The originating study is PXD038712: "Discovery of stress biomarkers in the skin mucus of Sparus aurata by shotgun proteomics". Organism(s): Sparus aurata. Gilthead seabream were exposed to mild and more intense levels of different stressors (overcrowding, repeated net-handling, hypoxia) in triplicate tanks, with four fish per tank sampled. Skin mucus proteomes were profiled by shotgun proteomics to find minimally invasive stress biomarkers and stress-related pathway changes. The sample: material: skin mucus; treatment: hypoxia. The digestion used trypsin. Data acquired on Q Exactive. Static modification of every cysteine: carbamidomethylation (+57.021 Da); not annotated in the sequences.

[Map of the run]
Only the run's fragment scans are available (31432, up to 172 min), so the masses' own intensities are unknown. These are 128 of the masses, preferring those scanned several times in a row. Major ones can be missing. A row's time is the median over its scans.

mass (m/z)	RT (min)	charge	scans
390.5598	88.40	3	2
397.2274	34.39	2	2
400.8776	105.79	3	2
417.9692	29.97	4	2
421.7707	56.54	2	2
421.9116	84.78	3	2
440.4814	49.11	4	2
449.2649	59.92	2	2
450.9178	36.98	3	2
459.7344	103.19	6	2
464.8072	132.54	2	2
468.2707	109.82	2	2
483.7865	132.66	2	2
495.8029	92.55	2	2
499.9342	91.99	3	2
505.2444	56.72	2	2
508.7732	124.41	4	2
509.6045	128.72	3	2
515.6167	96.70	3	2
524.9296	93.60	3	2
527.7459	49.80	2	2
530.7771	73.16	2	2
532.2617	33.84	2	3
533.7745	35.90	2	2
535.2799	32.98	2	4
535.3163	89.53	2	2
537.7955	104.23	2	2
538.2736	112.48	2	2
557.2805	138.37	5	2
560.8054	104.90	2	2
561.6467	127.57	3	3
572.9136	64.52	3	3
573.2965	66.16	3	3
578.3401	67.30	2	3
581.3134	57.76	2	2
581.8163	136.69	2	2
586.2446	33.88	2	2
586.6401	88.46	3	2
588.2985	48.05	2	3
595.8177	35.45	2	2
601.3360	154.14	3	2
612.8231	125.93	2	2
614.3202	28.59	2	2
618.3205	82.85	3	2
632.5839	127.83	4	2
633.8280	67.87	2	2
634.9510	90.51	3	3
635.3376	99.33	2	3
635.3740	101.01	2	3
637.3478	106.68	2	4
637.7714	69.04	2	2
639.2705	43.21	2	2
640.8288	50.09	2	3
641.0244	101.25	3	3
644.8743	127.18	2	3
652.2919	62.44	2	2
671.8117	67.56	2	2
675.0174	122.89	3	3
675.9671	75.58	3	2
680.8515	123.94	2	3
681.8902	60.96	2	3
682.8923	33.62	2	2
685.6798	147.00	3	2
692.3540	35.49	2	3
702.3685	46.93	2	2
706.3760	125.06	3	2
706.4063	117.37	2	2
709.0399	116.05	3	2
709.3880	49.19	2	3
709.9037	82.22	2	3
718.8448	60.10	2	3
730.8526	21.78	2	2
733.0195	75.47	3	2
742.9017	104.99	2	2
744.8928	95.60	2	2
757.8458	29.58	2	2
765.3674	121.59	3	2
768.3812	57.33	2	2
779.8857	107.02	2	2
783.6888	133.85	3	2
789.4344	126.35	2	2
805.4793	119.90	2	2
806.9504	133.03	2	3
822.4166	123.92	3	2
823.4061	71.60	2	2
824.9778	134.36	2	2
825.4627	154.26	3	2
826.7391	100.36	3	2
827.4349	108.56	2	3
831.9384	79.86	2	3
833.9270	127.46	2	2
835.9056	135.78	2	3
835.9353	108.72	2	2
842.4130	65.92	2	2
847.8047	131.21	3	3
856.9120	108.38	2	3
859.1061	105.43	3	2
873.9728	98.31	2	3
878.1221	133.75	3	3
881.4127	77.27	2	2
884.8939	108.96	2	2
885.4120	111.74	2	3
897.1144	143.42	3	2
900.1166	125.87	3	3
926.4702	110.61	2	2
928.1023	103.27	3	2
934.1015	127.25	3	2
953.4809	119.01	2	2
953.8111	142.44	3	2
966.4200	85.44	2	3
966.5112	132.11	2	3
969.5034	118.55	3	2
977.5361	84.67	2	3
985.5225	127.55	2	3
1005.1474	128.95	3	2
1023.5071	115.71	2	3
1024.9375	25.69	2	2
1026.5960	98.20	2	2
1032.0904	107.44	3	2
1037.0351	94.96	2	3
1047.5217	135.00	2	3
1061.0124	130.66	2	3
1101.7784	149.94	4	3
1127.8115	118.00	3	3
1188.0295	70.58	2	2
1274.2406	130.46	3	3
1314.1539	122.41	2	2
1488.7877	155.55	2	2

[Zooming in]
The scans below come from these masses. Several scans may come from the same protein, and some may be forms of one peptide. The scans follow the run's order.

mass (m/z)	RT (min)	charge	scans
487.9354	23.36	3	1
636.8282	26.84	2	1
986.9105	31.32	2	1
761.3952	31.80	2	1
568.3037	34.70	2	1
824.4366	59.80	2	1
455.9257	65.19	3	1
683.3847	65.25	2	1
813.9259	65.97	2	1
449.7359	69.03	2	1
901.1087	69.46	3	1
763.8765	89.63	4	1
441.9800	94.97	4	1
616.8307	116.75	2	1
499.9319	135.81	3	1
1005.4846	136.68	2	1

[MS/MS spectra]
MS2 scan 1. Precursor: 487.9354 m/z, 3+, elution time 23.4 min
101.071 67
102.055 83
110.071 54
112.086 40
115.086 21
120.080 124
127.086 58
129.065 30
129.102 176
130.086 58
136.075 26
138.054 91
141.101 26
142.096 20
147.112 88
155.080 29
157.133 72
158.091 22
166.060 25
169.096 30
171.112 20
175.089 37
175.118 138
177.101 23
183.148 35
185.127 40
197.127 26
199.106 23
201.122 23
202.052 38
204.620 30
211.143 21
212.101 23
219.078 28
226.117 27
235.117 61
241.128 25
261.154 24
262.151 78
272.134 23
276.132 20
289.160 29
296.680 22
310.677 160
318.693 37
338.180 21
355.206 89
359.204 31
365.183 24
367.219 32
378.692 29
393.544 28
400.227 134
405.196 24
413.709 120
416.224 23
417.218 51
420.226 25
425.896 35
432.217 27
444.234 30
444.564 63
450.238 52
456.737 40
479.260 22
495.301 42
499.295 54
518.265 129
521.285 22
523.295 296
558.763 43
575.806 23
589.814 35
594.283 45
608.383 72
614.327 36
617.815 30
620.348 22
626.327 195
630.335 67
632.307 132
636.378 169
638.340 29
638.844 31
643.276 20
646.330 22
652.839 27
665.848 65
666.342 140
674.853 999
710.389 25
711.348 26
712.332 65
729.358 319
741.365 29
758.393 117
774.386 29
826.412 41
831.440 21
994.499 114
Interpreted peaks: 101.071: Imm-Q; 112.086: Imm-R-17; 141.101: PA-28 internal; 158.091: y1-17; 169.096: PA internal; 171.112: PT-28 internal; 175.118: y1; 183.148: a2; 199.106: PT internal; 211.143: b2; 212.101: PN internal; 272.134: y2-17; 289.160: y2; 318.693: b6^2+; 355.206: PTR internal; 365.183: y6^2+; 367.219: b7^2+; 405.196: y7-17^2+; 413.709: y7^2+; 417.218: y3; 450.238: y12^3+; 518.265: y4; 523.295: PTRPA internal; 575.806: y10^2+; 608.383: a6; 617.815: y11-17^2+; 620.348: PTRPAP internal; 626.327: y11^2+; 632.307: y5; 636.378: b6; 665.848: y12-18^2+; 666.342: y12-17^2+; 674.853: y12^2+; 711.348: y6-18; 712.332: y6-17; 729.358: y6; 826.412: y7; 994.499: y9
Ranking:
#1 IPTRPAPPNTQNR (confidence 99%)
Source protein: Golgi reassembly-stacking protein 1-like (LOC115570424, A0A671XN89)
Likely co-fragmented peptide: AM[+15.9949]QMVPQR (2+, m/z 488.74): 219.078: b2; 400.227: y3; 499.295: y4; 630.335: y5; 758.393: y6

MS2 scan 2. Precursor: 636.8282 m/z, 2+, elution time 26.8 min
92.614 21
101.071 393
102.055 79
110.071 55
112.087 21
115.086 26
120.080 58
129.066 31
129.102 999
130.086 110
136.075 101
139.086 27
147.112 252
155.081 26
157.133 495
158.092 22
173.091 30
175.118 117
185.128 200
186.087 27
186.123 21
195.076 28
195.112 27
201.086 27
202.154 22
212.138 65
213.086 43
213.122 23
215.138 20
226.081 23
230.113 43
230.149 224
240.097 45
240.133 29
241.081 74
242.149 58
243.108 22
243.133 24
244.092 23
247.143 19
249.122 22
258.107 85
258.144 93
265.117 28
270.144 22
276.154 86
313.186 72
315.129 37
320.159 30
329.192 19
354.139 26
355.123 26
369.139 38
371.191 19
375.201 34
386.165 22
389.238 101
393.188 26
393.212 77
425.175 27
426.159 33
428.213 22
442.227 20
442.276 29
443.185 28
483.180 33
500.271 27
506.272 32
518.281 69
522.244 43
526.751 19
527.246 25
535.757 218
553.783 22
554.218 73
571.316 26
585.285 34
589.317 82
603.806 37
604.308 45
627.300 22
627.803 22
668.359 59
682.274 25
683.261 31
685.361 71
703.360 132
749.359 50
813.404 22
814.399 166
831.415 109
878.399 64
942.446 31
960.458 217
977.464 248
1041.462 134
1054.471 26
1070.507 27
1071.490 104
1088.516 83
Interpreted peaks: 101.071: Imm-Q; 102.055: Imm-E; 129.102: y1-18; 130.086: y1-17; 147.112: y1; 157.133: a2; 185.128: b2; 258.144: y2-18; 276.154: y2; 313.186: b3; 315.129: NAE internal; 371.191: LQE internal; 386.165: QEQ internal; 389.238: y3; 428.213: NAEL internal; 442.227: b4; 443.185: EQNA internal; 500.271: y4-18; 518.281: y4; 535.757: y9-18^2+; 589.317: y5; 703.360: y6; 813.404: y7-18; 831.415: y7; 942.446: y8-18; 960.458: y8; 1070.507: y9-18; 1071.490: y9-17; 1088.516: y9
Ranking:
#1 ALQEQNAELEK (confidence 99%)
Source protein: Cingulin like 1 (CGNL1, A0A671YK15)
Likely co-fragmented peptide: TKYENELAM[+15.9949]R (2+, m/z 635.81): 175.118: y1; 230.149: b2; 393.188: y3; 393.212: b3; 506.272: y4; 749.359: y6; 878.399: y7; 1041.462: y8

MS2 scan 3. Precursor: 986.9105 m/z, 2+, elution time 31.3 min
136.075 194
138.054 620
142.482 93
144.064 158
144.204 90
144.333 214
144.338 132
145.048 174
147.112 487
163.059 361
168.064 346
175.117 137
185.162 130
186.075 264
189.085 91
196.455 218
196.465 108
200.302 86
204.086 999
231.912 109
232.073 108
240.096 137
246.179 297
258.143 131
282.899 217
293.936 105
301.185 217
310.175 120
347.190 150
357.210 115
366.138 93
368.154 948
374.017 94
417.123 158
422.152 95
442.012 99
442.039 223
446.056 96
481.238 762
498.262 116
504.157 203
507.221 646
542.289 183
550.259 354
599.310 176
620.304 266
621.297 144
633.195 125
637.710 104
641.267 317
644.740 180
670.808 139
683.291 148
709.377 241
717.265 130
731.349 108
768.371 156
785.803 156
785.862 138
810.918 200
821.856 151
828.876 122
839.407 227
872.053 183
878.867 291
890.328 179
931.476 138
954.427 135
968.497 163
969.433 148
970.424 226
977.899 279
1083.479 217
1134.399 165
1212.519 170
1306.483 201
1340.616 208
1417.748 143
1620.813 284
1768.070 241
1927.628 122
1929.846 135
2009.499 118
Interpreted peaks: 136.075: Imm-Y; 147.112: y1; 189.085: a2; 246.179: y2; 357.210: y3-18; 417.123: DGDE internal; 422.152: YEE internal; 504.157: b5; 633.195: b6; 644.740: b12-18^2+; 670.808: y11^2+; 768.371: y6; 839.407: y7; 878.867: y15^2+; 890.328: b8; 954.427: y8; 977.899: p-18^2+; 1083.479: y9; 1134.399: b10; 1212.519: y10; 1306.483: b12; 1340.616: y11
Ranking:
#1 TDDGDEKEEDATYEEVK (confidence 99%)
Source protein: Hsp90 co-chaperone Cdc37 (CDC37, A0A671V4U5)

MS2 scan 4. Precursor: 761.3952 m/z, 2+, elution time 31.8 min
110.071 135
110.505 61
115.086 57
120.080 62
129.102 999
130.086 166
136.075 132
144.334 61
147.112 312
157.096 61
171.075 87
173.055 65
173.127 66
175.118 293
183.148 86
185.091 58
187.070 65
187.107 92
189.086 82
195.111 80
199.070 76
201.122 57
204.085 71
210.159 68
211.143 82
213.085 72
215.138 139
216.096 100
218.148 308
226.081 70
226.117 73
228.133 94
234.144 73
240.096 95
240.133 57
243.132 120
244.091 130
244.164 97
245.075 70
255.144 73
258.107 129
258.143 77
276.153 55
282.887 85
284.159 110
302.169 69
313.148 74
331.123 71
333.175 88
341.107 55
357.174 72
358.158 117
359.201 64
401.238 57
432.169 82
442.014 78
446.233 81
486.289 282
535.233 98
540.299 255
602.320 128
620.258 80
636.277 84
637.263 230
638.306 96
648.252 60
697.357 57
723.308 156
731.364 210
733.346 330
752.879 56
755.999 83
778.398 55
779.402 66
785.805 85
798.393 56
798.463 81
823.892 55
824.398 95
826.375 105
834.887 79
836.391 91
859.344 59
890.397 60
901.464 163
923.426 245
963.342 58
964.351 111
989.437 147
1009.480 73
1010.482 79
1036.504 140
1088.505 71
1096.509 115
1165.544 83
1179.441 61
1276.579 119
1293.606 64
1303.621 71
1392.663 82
Interpreted peaks: 129.102: y1-18; 130.086: y1-17; 147.112: y1; 201.122: y2-17; 210.159: b2-18; 211.143: b2-17; 218.148: y2; 284.159: IST-18 internal; 302.169: IST internal; 333.175: y3; 357.174: VQE internal; 401.238: LSIS internal; 535.233: y5; 636.277: y6; 638.306: y12-18^2+; 723.308: y7; 798.463: b7; 836.391: y8; 923.426: y9; 1036.504: y10; 1165.544: y11; 1276.579: y12-17; 1293.606: y12; 1303.621: b12; 1392.663: y13
Ranking:
#1 KVQELSISTSDDAK at M+1 (confidence 99%)
Source protein: Hsp90 co-chaperone Cdc37 (CDC37, A0A671V4U5)

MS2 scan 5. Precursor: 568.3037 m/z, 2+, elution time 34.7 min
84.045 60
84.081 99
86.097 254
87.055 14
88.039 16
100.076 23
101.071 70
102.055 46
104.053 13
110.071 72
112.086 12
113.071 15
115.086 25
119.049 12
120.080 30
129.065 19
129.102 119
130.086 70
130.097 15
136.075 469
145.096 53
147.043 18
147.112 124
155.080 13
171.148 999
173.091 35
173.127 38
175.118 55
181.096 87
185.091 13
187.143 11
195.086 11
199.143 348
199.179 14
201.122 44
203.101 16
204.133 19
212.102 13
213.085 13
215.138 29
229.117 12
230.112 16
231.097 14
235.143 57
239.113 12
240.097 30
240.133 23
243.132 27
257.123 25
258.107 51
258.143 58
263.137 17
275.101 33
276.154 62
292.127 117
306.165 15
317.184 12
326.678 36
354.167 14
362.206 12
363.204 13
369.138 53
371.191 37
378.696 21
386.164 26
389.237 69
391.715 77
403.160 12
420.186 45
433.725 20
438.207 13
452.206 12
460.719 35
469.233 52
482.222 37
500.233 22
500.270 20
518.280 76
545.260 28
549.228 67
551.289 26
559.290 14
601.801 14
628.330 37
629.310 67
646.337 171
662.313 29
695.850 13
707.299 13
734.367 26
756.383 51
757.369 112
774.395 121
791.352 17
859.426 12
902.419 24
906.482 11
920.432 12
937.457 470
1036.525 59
Interpreted peaks: 84.045: Imm-E-18; 84.081: Imm-K-17; 86.097: Imm-L/I; 101.071: Imm-Q; 102.055: Imm-E; 129.102: y1-18; 130.086: y1-17; 136.075: Imm-Y; 147.112: y1; 171.148: a2; 199.143: b2; 215.138: EL-28 internal; 230.112: QE-28 internal; 235.143: VY-28 internal; 240.097: QE-18 internal; 243.132: EL internal; 257.123: QQ internal; 258.107: QE internal; 258.143: y2-18; 263.137: VY internal; 276.154: y2; 292.127: YQ internal; 362.206: b3; 371.191: QEL internal; 378.696: y6-18^2+; 386.164: QQE internal; 389.237: y3; 420.186: YQQ internal; 460.719: y7-17^2+; 469.233: y7^2+; 500.233: QELE internal; 500.270: y4-18; 518.280: y4; 549.228: YQQE internal; 559.290: p-18^2+; 628.330: y5-18; 629.310: y5-17; 646.337: y5; 756.383: y6-18; 757.369: y6-17; 774.395: y6; 920.432: y7-17; 937.457: y7; 1036.525: y8
Ranking:
#1 VVYQQELEK (confidence 99%)
Source protein: Mitochondrial peptide methionine sulfoxide reductase (msrab, A0A671VAG4)

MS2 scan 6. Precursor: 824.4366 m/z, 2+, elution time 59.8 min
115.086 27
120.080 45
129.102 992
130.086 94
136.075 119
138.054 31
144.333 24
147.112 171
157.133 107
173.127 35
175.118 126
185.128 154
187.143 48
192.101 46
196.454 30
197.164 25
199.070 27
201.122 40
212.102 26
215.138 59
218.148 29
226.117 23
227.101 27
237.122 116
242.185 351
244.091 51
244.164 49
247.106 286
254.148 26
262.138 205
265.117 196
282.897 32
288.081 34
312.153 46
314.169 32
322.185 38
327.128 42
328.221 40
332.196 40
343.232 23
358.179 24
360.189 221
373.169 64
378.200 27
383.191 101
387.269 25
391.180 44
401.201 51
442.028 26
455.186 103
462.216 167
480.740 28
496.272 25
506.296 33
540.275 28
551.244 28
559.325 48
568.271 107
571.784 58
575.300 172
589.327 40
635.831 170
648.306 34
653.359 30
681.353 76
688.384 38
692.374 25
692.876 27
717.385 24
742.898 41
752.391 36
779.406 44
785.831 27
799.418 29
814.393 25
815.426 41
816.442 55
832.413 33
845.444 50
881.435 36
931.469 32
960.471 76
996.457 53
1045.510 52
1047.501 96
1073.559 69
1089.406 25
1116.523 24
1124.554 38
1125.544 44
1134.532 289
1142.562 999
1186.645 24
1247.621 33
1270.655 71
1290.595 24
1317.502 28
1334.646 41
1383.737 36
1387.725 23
Interpreted peaks: 129.102: y1-18; 130.086: y1-17; 136.075: Imm-Y; 147.112: y1; 157.133: LA-28 internal; 185.128: LA internal; 187.143: TL-28 internal; 212.102: PN internal; 215.138: TL internal; 237.122: a2; 242.185: LK internal; 244.091: DQ internal; 247.106: b2-18; 262.138: y2; 265.117: b2; 314.169: LAE internal; 327.128: PND internal; 343.232: TLK internal; 360.189: b3-18; 373.169: y3-18; 378.200: b3; 391.180: y3; 455.186: PNDQ internal; 462.216: y4; 480.740: b8^2+; 506.296: b4; 568.271: PNDQI internal; 571.784: y10^2+; 575.300: y5; 635.831: y11^2+; 681.353: PNDQIL internal; 688.384: y6; 692.374: y12^2+; 692.876: y12^2+ M+1; 717.385: b6; 742.898: y13^2+; 799.418: y7-17; 815.426: p-18^2+; 816.442: y7; 832.413: b7; 931.469: y8; 960.471: b8; 1045.510: y9; 1073.559: b9; 1124.554: y10-18; 1125.544: y10-17; 1142.562: y10; 1186.645: b10; 1270.655: y11; 1383.737: y12
Ranking:
#1 YTLKPNDQILAEDK (confidence 99%)
Source protein: adenosine kinase (ADK, A0A671YU26)

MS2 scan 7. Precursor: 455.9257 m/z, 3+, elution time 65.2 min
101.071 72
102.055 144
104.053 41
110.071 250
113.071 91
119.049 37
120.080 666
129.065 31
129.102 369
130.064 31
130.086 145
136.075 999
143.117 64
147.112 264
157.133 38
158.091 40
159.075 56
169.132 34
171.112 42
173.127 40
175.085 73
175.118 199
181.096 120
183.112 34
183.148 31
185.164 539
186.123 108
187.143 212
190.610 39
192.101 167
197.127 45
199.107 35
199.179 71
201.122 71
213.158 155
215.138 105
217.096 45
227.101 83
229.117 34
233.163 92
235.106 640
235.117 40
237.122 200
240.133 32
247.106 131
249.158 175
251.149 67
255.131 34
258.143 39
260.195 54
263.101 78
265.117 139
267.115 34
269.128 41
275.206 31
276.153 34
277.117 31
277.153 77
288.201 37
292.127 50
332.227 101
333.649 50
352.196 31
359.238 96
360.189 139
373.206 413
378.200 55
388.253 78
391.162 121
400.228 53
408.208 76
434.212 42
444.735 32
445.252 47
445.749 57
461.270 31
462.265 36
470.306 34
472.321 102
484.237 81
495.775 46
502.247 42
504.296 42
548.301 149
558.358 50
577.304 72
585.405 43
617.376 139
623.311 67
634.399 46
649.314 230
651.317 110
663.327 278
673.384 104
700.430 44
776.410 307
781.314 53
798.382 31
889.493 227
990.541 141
Interpreted peaks: 102.055: Imm-E; 129.102: y1-18; 130.086: y1-17; 136.075: Imm-Y; 147.112: y1; 185.164: a2; 213.158: b2; 275.206: y2; 332.227: y3; 360.189: LYT-18 internal; 378.200: LYT internal; 445.252: y8^2+; 461.270: y4; 495.775: y9^2+; 548.301: y5; 577.304: y10^2+; 663.327: y6; 776.410: y7; 889.493: y8; 990.541: y9
Ranking:
#1 VLYTLLDSEGKK (confidence 99%)
Source protein: Receptor-interacting serine/threonine-protein kinase 3-like (LOC115586810, A0A671YB67)

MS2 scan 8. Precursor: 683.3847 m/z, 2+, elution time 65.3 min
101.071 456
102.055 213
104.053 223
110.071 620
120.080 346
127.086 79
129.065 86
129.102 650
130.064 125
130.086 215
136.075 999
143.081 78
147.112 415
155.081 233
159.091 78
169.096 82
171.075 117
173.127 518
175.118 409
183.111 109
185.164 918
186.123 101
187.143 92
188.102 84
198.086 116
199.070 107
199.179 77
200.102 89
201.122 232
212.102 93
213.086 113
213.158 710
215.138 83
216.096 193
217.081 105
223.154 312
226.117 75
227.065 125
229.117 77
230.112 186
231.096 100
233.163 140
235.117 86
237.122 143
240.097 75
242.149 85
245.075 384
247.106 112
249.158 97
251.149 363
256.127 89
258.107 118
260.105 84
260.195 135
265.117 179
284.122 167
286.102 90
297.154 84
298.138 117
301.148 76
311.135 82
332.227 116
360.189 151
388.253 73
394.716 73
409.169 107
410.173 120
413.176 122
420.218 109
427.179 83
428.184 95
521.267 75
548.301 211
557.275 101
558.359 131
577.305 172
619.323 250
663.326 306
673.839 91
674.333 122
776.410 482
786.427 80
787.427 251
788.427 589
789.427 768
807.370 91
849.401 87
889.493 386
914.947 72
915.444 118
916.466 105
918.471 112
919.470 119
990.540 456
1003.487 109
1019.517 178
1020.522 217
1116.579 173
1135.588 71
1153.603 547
Same neutral mass as scan 7, at another charge and at about the same time. Shared peaks include scan 7's y1, y3, y5, y6, y7, y8, y9 and y10^2+.
Interpreted peaks: 102.055: Imm-E; 129.102: y1-18; 130.086: y1-17; 136.075: Imm-Y; 147.112: y1; 185.164: a2; 213.158: b2; 332.227: y3; 548.301: y5; 577.305: y10^2+; 663.326: y6; 776.410: y7; 889.493: y8; 990.540: y9; 1135.588: y10-18; 1153.603: y10
Ranking:
#1 VLYTLLDSEGKK (confidence 99%)
Source protein: Receptor-interacting serine/threonine-protein kinase 3-like (LOC115586810, A0A671YB67)

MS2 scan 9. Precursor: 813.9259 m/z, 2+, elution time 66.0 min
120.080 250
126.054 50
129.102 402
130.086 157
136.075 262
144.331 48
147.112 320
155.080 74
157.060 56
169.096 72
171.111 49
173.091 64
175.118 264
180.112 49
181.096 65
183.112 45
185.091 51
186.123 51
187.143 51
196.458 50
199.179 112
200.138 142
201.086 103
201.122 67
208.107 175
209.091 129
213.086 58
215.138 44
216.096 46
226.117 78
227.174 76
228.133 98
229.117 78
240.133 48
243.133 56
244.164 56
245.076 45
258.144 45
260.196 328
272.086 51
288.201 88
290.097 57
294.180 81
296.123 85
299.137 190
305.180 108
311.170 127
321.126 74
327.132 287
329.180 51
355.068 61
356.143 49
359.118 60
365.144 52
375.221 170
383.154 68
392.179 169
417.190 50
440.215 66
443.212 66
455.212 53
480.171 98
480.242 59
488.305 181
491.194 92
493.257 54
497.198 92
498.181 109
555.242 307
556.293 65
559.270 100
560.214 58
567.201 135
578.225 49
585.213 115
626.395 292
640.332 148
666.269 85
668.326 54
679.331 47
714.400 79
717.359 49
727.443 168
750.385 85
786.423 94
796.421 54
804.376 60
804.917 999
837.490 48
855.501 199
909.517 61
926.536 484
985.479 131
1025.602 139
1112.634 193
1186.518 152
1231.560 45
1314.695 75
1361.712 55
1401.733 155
Interpreted peaks: 175.118: y1; 208.107: b2-18; 209.091: b2-17; 226.117: b2; 240.133: SVA-18 internal; 258.144: SVA internal; 272.086: SSD-18 internal; 288.201: y2; 290.097: SSD internal; 296.123: b3-17; 383.154: b4-17; 497.198: b5-18; 498.181: b5-17; 585.213: b6-17; 626.395: y5; 727.443: y6; 804.917: p-18^2+; 837.490: y7-18; 855.501: y7; 909.517: y8-17; 926.536: y8; 1025.602: y9; 1112.634: y10; 1314.695: y12; 1401.733: y13
Ranking:
#1 QPSSDSVAQTPQLLR (confidence 99%)
Source protein: MAP kinase-activating death domain protein (MADD, A0A671Y361)

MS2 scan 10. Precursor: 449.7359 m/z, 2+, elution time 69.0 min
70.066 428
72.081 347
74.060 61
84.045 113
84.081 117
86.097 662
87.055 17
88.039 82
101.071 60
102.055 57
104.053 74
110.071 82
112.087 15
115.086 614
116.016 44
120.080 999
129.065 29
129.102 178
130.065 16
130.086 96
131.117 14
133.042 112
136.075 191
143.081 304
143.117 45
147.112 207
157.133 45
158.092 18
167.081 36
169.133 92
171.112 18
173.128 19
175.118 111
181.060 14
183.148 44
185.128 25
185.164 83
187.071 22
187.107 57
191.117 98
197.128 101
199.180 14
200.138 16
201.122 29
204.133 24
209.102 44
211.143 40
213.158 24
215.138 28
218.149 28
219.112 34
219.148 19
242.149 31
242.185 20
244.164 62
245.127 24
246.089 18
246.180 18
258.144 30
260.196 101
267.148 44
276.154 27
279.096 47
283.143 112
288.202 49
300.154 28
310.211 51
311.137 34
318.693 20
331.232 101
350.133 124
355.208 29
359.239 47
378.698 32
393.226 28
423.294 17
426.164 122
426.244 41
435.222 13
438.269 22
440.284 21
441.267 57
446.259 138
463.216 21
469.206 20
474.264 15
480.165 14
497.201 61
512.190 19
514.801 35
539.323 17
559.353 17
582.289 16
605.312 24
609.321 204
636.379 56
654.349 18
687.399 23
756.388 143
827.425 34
Interpreted peaks: 84.081: Imm-K-17; 86.097: Imm-L/I; 88.039: Imm-D; 115.086: a2; 120.080: Imm-F; 129.102: y1-18; 130.086: y1-17; 136.075: Imm-Y; 143.081: b2; 147.112: y1; 157.133: AL-28 internal; 185.128: AL internal; 187.071: DA internal; 191.117: AF-28 internal; 219.112: AF internal; 242.185: y2-18; 260.196: y2; 279.096: YD internal; 283.143: FY-28 internal; 300.154: DAL internal; 311.137: FY internal; 331.232: y3; 350.133: YDA internal; 378.698: y6^2+; 426.164: FYD internal; 446.259: y4; 463.216: YDAL internal; 497.201: AFYD internal; 609.321: y5; 756.388: y6; 827.425: y7
Ranking:
#1 AAFYDALK (confidence 99%)
Source protein: Receptor-interacting serine/threonine-protein kinase 3-like (LOC115586810, A0A671YB67)

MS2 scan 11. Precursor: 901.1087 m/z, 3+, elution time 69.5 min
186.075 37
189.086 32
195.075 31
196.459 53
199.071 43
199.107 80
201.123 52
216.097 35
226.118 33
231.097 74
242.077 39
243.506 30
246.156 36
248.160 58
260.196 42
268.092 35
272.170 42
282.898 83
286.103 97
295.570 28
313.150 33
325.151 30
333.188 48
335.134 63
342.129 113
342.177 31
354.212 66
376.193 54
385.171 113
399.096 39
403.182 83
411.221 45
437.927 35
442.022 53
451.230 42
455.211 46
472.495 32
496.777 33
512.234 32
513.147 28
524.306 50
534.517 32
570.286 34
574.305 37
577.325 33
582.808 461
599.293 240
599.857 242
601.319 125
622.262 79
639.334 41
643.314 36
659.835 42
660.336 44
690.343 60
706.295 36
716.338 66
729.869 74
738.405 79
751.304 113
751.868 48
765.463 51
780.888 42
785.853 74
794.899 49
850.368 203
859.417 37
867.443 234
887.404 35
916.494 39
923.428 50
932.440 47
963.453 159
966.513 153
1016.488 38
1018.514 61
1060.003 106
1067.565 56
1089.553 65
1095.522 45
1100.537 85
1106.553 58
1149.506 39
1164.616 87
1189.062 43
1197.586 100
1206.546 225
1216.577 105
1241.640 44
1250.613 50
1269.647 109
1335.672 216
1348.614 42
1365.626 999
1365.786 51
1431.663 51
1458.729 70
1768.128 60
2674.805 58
Interpreted peaks: 923.428: y17^2+; 963.453: b21-18^2+; 1016.488: y19^2+; 1060.003: y20^2+; 1095.522: y21^2+; 1216.577: y25^2+; 1241.640: a15; 1269.647: b15
Ranking:
#1 IGVGGGAASSVEVQGDNSSDRDLGAVQR (confidence 60%)
Source protein: Phosphoribosylformylglycinamidine synthase (PFAS, A0A671VX58), if the peptide is right

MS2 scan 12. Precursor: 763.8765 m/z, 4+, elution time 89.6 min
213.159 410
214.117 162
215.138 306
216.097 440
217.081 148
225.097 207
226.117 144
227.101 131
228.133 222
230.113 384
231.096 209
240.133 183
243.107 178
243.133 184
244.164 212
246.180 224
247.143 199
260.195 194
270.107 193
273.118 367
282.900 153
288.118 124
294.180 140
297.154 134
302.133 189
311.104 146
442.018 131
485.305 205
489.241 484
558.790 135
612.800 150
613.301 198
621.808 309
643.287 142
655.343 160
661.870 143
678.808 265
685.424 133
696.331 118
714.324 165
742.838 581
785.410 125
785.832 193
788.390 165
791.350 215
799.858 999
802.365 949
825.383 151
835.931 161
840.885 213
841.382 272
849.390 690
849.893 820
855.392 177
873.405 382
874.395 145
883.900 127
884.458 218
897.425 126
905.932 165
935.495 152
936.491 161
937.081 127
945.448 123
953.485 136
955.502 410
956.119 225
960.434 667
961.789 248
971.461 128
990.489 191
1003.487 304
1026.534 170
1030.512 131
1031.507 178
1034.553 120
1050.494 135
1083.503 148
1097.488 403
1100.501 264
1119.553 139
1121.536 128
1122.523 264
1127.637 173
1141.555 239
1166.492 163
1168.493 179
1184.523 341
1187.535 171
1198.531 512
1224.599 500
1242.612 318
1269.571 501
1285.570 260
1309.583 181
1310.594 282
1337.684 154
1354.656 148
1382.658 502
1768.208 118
Interpreted peaks: 213.159: IV internal; 214.117: VN internal; 215.138: TI internal; 217.081: DT internal; 225.097: SH internal; 230.113: TQ internal; 243.107: NGA internal; 244.164: a3; 270.107: ADT-18 internal; 273.118: y2-17; 288.118: ADT internal; 489.241: y4; 612.800: b12-18^2+; 613.301: b12-17^2+; 621.808: b12^2+; 643.287: y12^2+; 678.808: y13^2+; 714.324: y14^2+; 742.838: y15^2+; 791.350: y16-17^2+; 799.858: y16^2+; 802.365: y7; 840.885: y17-17^2+; 841.382: y17-17^2+ M+1; 849.390: y17^2+; 849.893: y17^2+ M+1; 855.392: y8-18; 873.405: y8; 884.458: b8; 897.425: y18-17^2+; 905.932: y18^2+; 955.502: b9; 960.434: y9; 1026.534: b10; 1097.488: y10; 1141.555: b11; 1184.523: y11; 1224.599: b12-18; 1242.612: b12; 1285.570: y12; 1337.684: b13-18; 1382.658: y27-17^2+
Ranking:
#1 AVTQFSHLAADTIVNGAATSHSAPTDQADR (confidence 99%)
Source protein: Huntingtin interacting protein 1 related (HIP1R, A0A671UNL4)

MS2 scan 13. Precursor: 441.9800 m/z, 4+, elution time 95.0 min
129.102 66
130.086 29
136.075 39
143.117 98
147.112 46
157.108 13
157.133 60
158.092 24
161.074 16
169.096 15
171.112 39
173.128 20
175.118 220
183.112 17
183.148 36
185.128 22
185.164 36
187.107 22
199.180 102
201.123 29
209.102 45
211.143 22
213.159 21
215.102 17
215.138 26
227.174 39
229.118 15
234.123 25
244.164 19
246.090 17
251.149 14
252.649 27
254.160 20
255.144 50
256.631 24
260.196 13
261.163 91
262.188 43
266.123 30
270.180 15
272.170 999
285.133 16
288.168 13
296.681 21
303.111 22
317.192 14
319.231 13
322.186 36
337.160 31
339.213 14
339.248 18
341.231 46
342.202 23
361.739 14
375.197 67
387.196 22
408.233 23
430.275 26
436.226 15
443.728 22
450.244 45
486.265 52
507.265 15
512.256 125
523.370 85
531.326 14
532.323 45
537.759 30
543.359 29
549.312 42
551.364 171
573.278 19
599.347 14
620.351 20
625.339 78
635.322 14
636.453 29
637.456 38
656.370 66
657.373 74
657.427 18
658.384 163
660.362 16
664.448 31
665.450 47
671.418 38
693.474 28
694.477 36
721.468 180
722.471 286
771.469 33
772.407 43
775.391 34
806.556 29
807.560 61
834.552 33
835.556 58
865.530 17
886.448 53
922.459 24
Interpreted peaks: 157.108: y1-18; 157.133: a2; 158.092: y1-17; 175.118: y1; 185.128: b2; 256.631: y4^2+; 322.186: b3; 375.197: y3; 443.728: y7^2+; 450.244: b4; 512.256: y4; 537.759: y9^2+; 549.312: b5; 573.278: y10^2+; 620.351: b6; 625.339: y5; 772.407: y6; 886.448: y7
Ranking:
#1 LAHQVAAGMNFLHAER (confidence 99%)
Source protein: Receptor-interacting serine/threonine-protein kinase 3-like (LOC115586810, A0A671YB67)

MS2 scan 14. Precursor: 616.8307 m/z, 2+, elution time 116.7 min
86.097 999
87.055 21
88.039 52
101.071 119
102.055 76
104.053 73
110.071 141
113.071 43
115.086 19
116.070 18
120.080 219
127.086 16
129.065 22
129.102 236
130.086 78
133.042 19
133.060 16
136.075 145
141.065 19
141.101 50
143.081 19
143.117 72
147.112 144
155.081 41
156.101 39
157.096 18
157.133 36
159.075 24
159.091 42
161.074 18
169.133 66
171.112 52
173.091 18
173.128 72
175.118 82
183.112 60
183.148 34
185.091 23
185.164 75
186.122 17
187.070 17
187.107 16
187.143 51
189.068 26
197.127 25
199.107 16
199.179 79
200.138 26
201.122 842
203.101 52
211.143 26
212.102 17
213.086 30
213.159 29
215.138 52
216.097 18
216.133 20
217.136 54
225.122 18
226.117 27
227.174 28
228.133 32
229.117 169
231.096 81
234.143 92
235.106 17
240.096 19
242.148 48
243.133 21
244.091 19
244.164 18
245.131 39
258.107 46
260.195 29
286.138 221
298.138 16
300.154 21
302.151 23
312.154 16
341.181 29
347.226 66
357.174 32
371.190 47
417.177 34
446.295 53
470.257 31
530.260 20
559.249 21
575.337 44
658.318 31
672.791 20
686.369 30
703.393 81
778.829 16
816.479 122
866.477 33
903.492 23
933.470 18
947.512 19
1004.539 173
Interpreted peaks: 86.097: Imm-L/I; 88.039: a1; 101.071: Imm-Q; 102.055: Imm-E; 104.053: Imm-M; 129.102: y1-18; 130.086: y1-17; 143.117: IG-28 internal; 147.112: y1; 161.074: GM-28 internal; 171.112: IG internal; 185.164: VI-28 internal; 189.068: GM internal; 201.122: a2; 213.159: VI internal; 216.133: y2-18; 217.136: ML-28 internal; 229.117: b2; 234.143: y2; 240.096: QE-18 internal; 242.148: LQ internal; 245.131: ML internal; 258.107: QE internal; 286.138: b3; 302.151: IGM internal; 347.226: y3; 357.174: QEV internal; 371.190: LQE internal; 417.177: b4; 446.295: y4; 470.257: LQEV internal; 530.260: b5; 575.337: y5; 658.318: b6; 686.369: y6-17; 703.393: y6; 816.479: y7; 947.512: y8; 1004.539: y9
Ranking:
#1 DIGMLQEVISK (confidence 99%)
Source protein: Hsp90 co-chaperone Cdc37 (CDC37, A0A671V4U5)

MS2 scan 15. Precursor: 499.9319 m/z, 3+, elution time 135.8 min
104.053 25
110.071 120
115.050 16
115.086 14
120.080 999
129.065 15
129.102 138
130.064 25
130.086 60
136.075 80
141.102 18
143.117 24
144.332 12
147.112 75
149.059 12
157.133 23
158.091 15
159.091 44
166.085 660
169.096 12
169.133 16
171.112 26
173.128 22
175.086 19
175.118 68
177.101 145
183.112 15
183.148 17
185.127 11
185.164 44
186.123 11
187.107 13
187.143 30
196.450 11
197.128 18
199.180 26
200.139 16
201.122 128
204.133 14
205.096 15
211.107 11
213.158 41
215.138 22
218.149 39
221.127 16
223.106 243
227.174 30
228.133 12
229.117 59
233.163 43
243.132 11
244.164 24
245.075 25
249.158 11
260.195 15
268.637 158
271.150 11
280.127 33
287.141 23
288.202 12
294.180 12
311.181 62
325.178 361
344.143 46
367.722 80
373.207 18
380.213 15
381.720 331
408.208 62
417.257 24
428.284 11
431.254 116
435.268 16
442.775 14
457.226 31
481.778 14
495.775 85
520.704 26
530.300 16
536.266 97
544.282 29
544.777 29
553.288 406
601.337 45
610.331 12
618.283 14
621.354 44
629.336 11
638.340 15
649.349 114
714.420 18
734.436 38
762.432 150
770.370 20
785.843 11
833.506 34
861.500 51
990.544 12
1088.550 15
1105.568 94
Interpreted peaks: 110.071: Imm-H; 115.050: GG internal; 120.080: Imm-F; 143.117: LG-28 internal; 166.085: y1; 171.112: LG internal; 185.164: LV-28 internal; 199.180: LL-28 internal; 201.122: VE-28 internal; 205.096: y2-18; 211.107: VE-18 internal; 213.158: LV internal; 223.106: y2; 227.174: LL internal; 228.133: LGG internal; 229.117: VE internal; 245.075: ED internal; 268.637: b4^2+; 271.150: b2; 280.127: y3; 325.178: b5^2+; 344.143: VED internal; 373.207: b6-17^2+; 380.213: a3; 381.720: b6^2+; 408.208: b3; 431.254: b7^2+; 457.226: LVED internal; 495.775: b8^2+; 536.266: b4; 544.282: b9-18^2+; 544.777: b9-17^2+; 553.288: b9^2+; 621.354: a5; 629.336: b11-18^2+; 638.340: b11^2+; 649.349: b5; 734.436: a6; 762.432: b6; 833.506: a7; 861.500: b7; 990.544: b8; 1088.550: b9-17; 1105.568: b9
Ranking:
#1 RNHQLLVEDLGGF (confidence 99%)
Source protein: Receptor-interacting serine/threonine-protein kinase 3-like (LOC115586810, A0A671YB67)

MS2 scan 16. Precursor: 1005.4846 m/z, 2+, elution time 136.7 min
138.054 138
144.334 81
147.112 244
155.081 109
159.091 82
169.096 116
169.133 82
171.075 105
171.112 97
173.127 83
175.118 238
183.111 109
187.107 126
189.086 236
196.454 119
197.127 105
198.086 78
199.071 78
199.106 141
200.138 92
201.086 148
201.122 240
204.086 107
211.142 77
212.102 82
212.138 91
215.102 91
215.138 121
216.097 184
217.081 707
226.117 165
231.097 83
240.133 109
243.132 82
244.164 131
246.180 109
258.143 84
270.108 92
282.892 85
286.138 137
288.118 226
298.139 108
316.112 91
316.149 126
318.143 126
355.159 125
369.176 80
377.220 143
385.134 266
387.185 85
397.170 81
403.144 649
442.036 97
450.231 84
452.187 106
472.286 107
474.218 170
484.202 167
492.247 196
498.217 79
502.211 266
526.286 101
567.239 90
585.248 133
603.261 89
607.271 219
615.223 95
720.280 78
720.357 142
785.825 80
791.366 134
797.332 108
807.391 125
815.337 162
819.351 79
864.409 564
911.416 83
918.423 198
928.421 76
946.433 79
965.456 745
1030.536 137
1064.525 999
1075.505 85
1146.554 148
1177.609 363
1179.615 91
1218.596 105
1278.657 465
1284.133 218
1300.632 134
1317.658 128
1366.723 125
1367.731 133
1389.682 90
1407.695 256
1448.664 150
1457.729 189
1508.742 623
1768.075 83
Interpreted peaks: 147.112: y1; 173.127: VT-28 internal; 183.111: VT-18 internal; 187.107: DV-28 internal; 189.086: a2; 197.127: TI-18 internal; 199.071: b2-18; 201.086: EA internal; 201.122: VT internal; 215.102: DV internal; 215.138: TI internal; 217.081: b2; 231.097: TE internal; 240.133: VTG-18 internal; 246.180: y2; 258.143: VTG internal; 270.108: b3-18; 286.138: ADV internal; 288.118: b3; 298.139: DVT-18 internal; 316.112: EAD internal; 316.149: DVT internal; 377.220: y3; 385.134: b4-18; 387.185: ADVT internal; 403.144: b4; 474.218: a5; 484.202: b5-18; 492.247: y4; 502.211: b5; 585.248: b6-18; 603.261: b6; 607.271: y5; 720.357: y6; 807.391: y7; 815.337: b8-18; 864.409: y8; 928.421: b9-18; 946.433: b9; 965.456: y9; 1064.525: y10; 1146.554: b11; 1177.609: y11; 1278.657: y12; 1389.682: y13-18; 1407.695: y13; 1508.742: y14
Ranking:
#1 SEADVTETIVTGSLDDMVK (confidence 99%)
Source protein: Superkiller complex protein 8 (SKIC8, A0A671VCW6)

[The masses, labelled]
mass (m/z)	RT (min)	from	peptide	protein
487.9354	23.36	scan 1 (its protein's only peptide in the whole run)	IPTRPAPPNTQNR	Golgi reassembly-stacking protein 1-like (A0A671XN89) (rests on one peptide)
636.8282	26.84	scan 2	ALQEQNAELEK	CGNL1
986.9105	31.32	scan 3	TDDGDEKEEDATYEEVK	CDC37
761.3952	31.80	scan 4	KVQELSISTSDDAK at M+1	CDC37
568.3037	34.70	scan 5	VVYQQELEK	msrab
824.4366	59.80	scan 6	YTLKPNDQILAEDK	ADK
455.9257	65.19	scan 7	VLYTLLDSEGKK	Receptor-interacting serine/threonine-protein kinase 3-like (A0A671YB67)
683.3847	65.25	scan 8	VLYTLLDSEGKK	Receptor-interacting serine/threonine-protein kinase 3-like (A0A671YB67)
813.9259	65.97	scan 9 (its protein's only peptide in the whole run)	QPSSDSVAQTPQLLR	MADD (rests on one peptide)
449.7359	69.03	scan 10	AAFYDALK	Receptor-interacting serine/threonine-protein kinase 3-like (A0A671YB67)
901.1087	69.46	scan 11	IGVGGGAASSVEVQGDNSSDRDLGAVQR (uncertain)	PFAS, if the peptide is right
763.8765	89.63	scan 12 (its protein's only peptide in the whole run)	AVTQFSHLAADTIVNGAATSHSAPTDQADR	HIP1R (rests on one peptide)
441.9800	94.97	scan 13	LAHQVAAGMNFLHAER	Receptor-interacting serine/threonine-protein kinase 3-like (A0A671YB67)
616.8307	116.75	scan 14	DIGMLQEVISK	CDC37
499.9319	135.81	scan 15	RNHQLLVEDLGGF	Receptor-interacting serine/threonine-protein kinase 3-like (A0A671YB67)
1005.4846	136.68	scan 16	SEADVTETIVTGSLDDMVK	SKIC8

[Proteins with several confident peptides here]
- Scans 3, 4 and 14: 3 peptides of Hsp90 co-chaperone Cdc37 (CDC37, A0A671V4U5). These scans cover residues 70-83, 317-327 and 352-368 of its 377 residues.
- Scans 7, 8, 10, 13 and 15: 4 peptides of Receptor-interacting serine/threonine-protein kinase 3-like (LOC115586810, A0A671YB67). These scans cover residues 120-135, 511-522 and 525-545 of its 545 residues.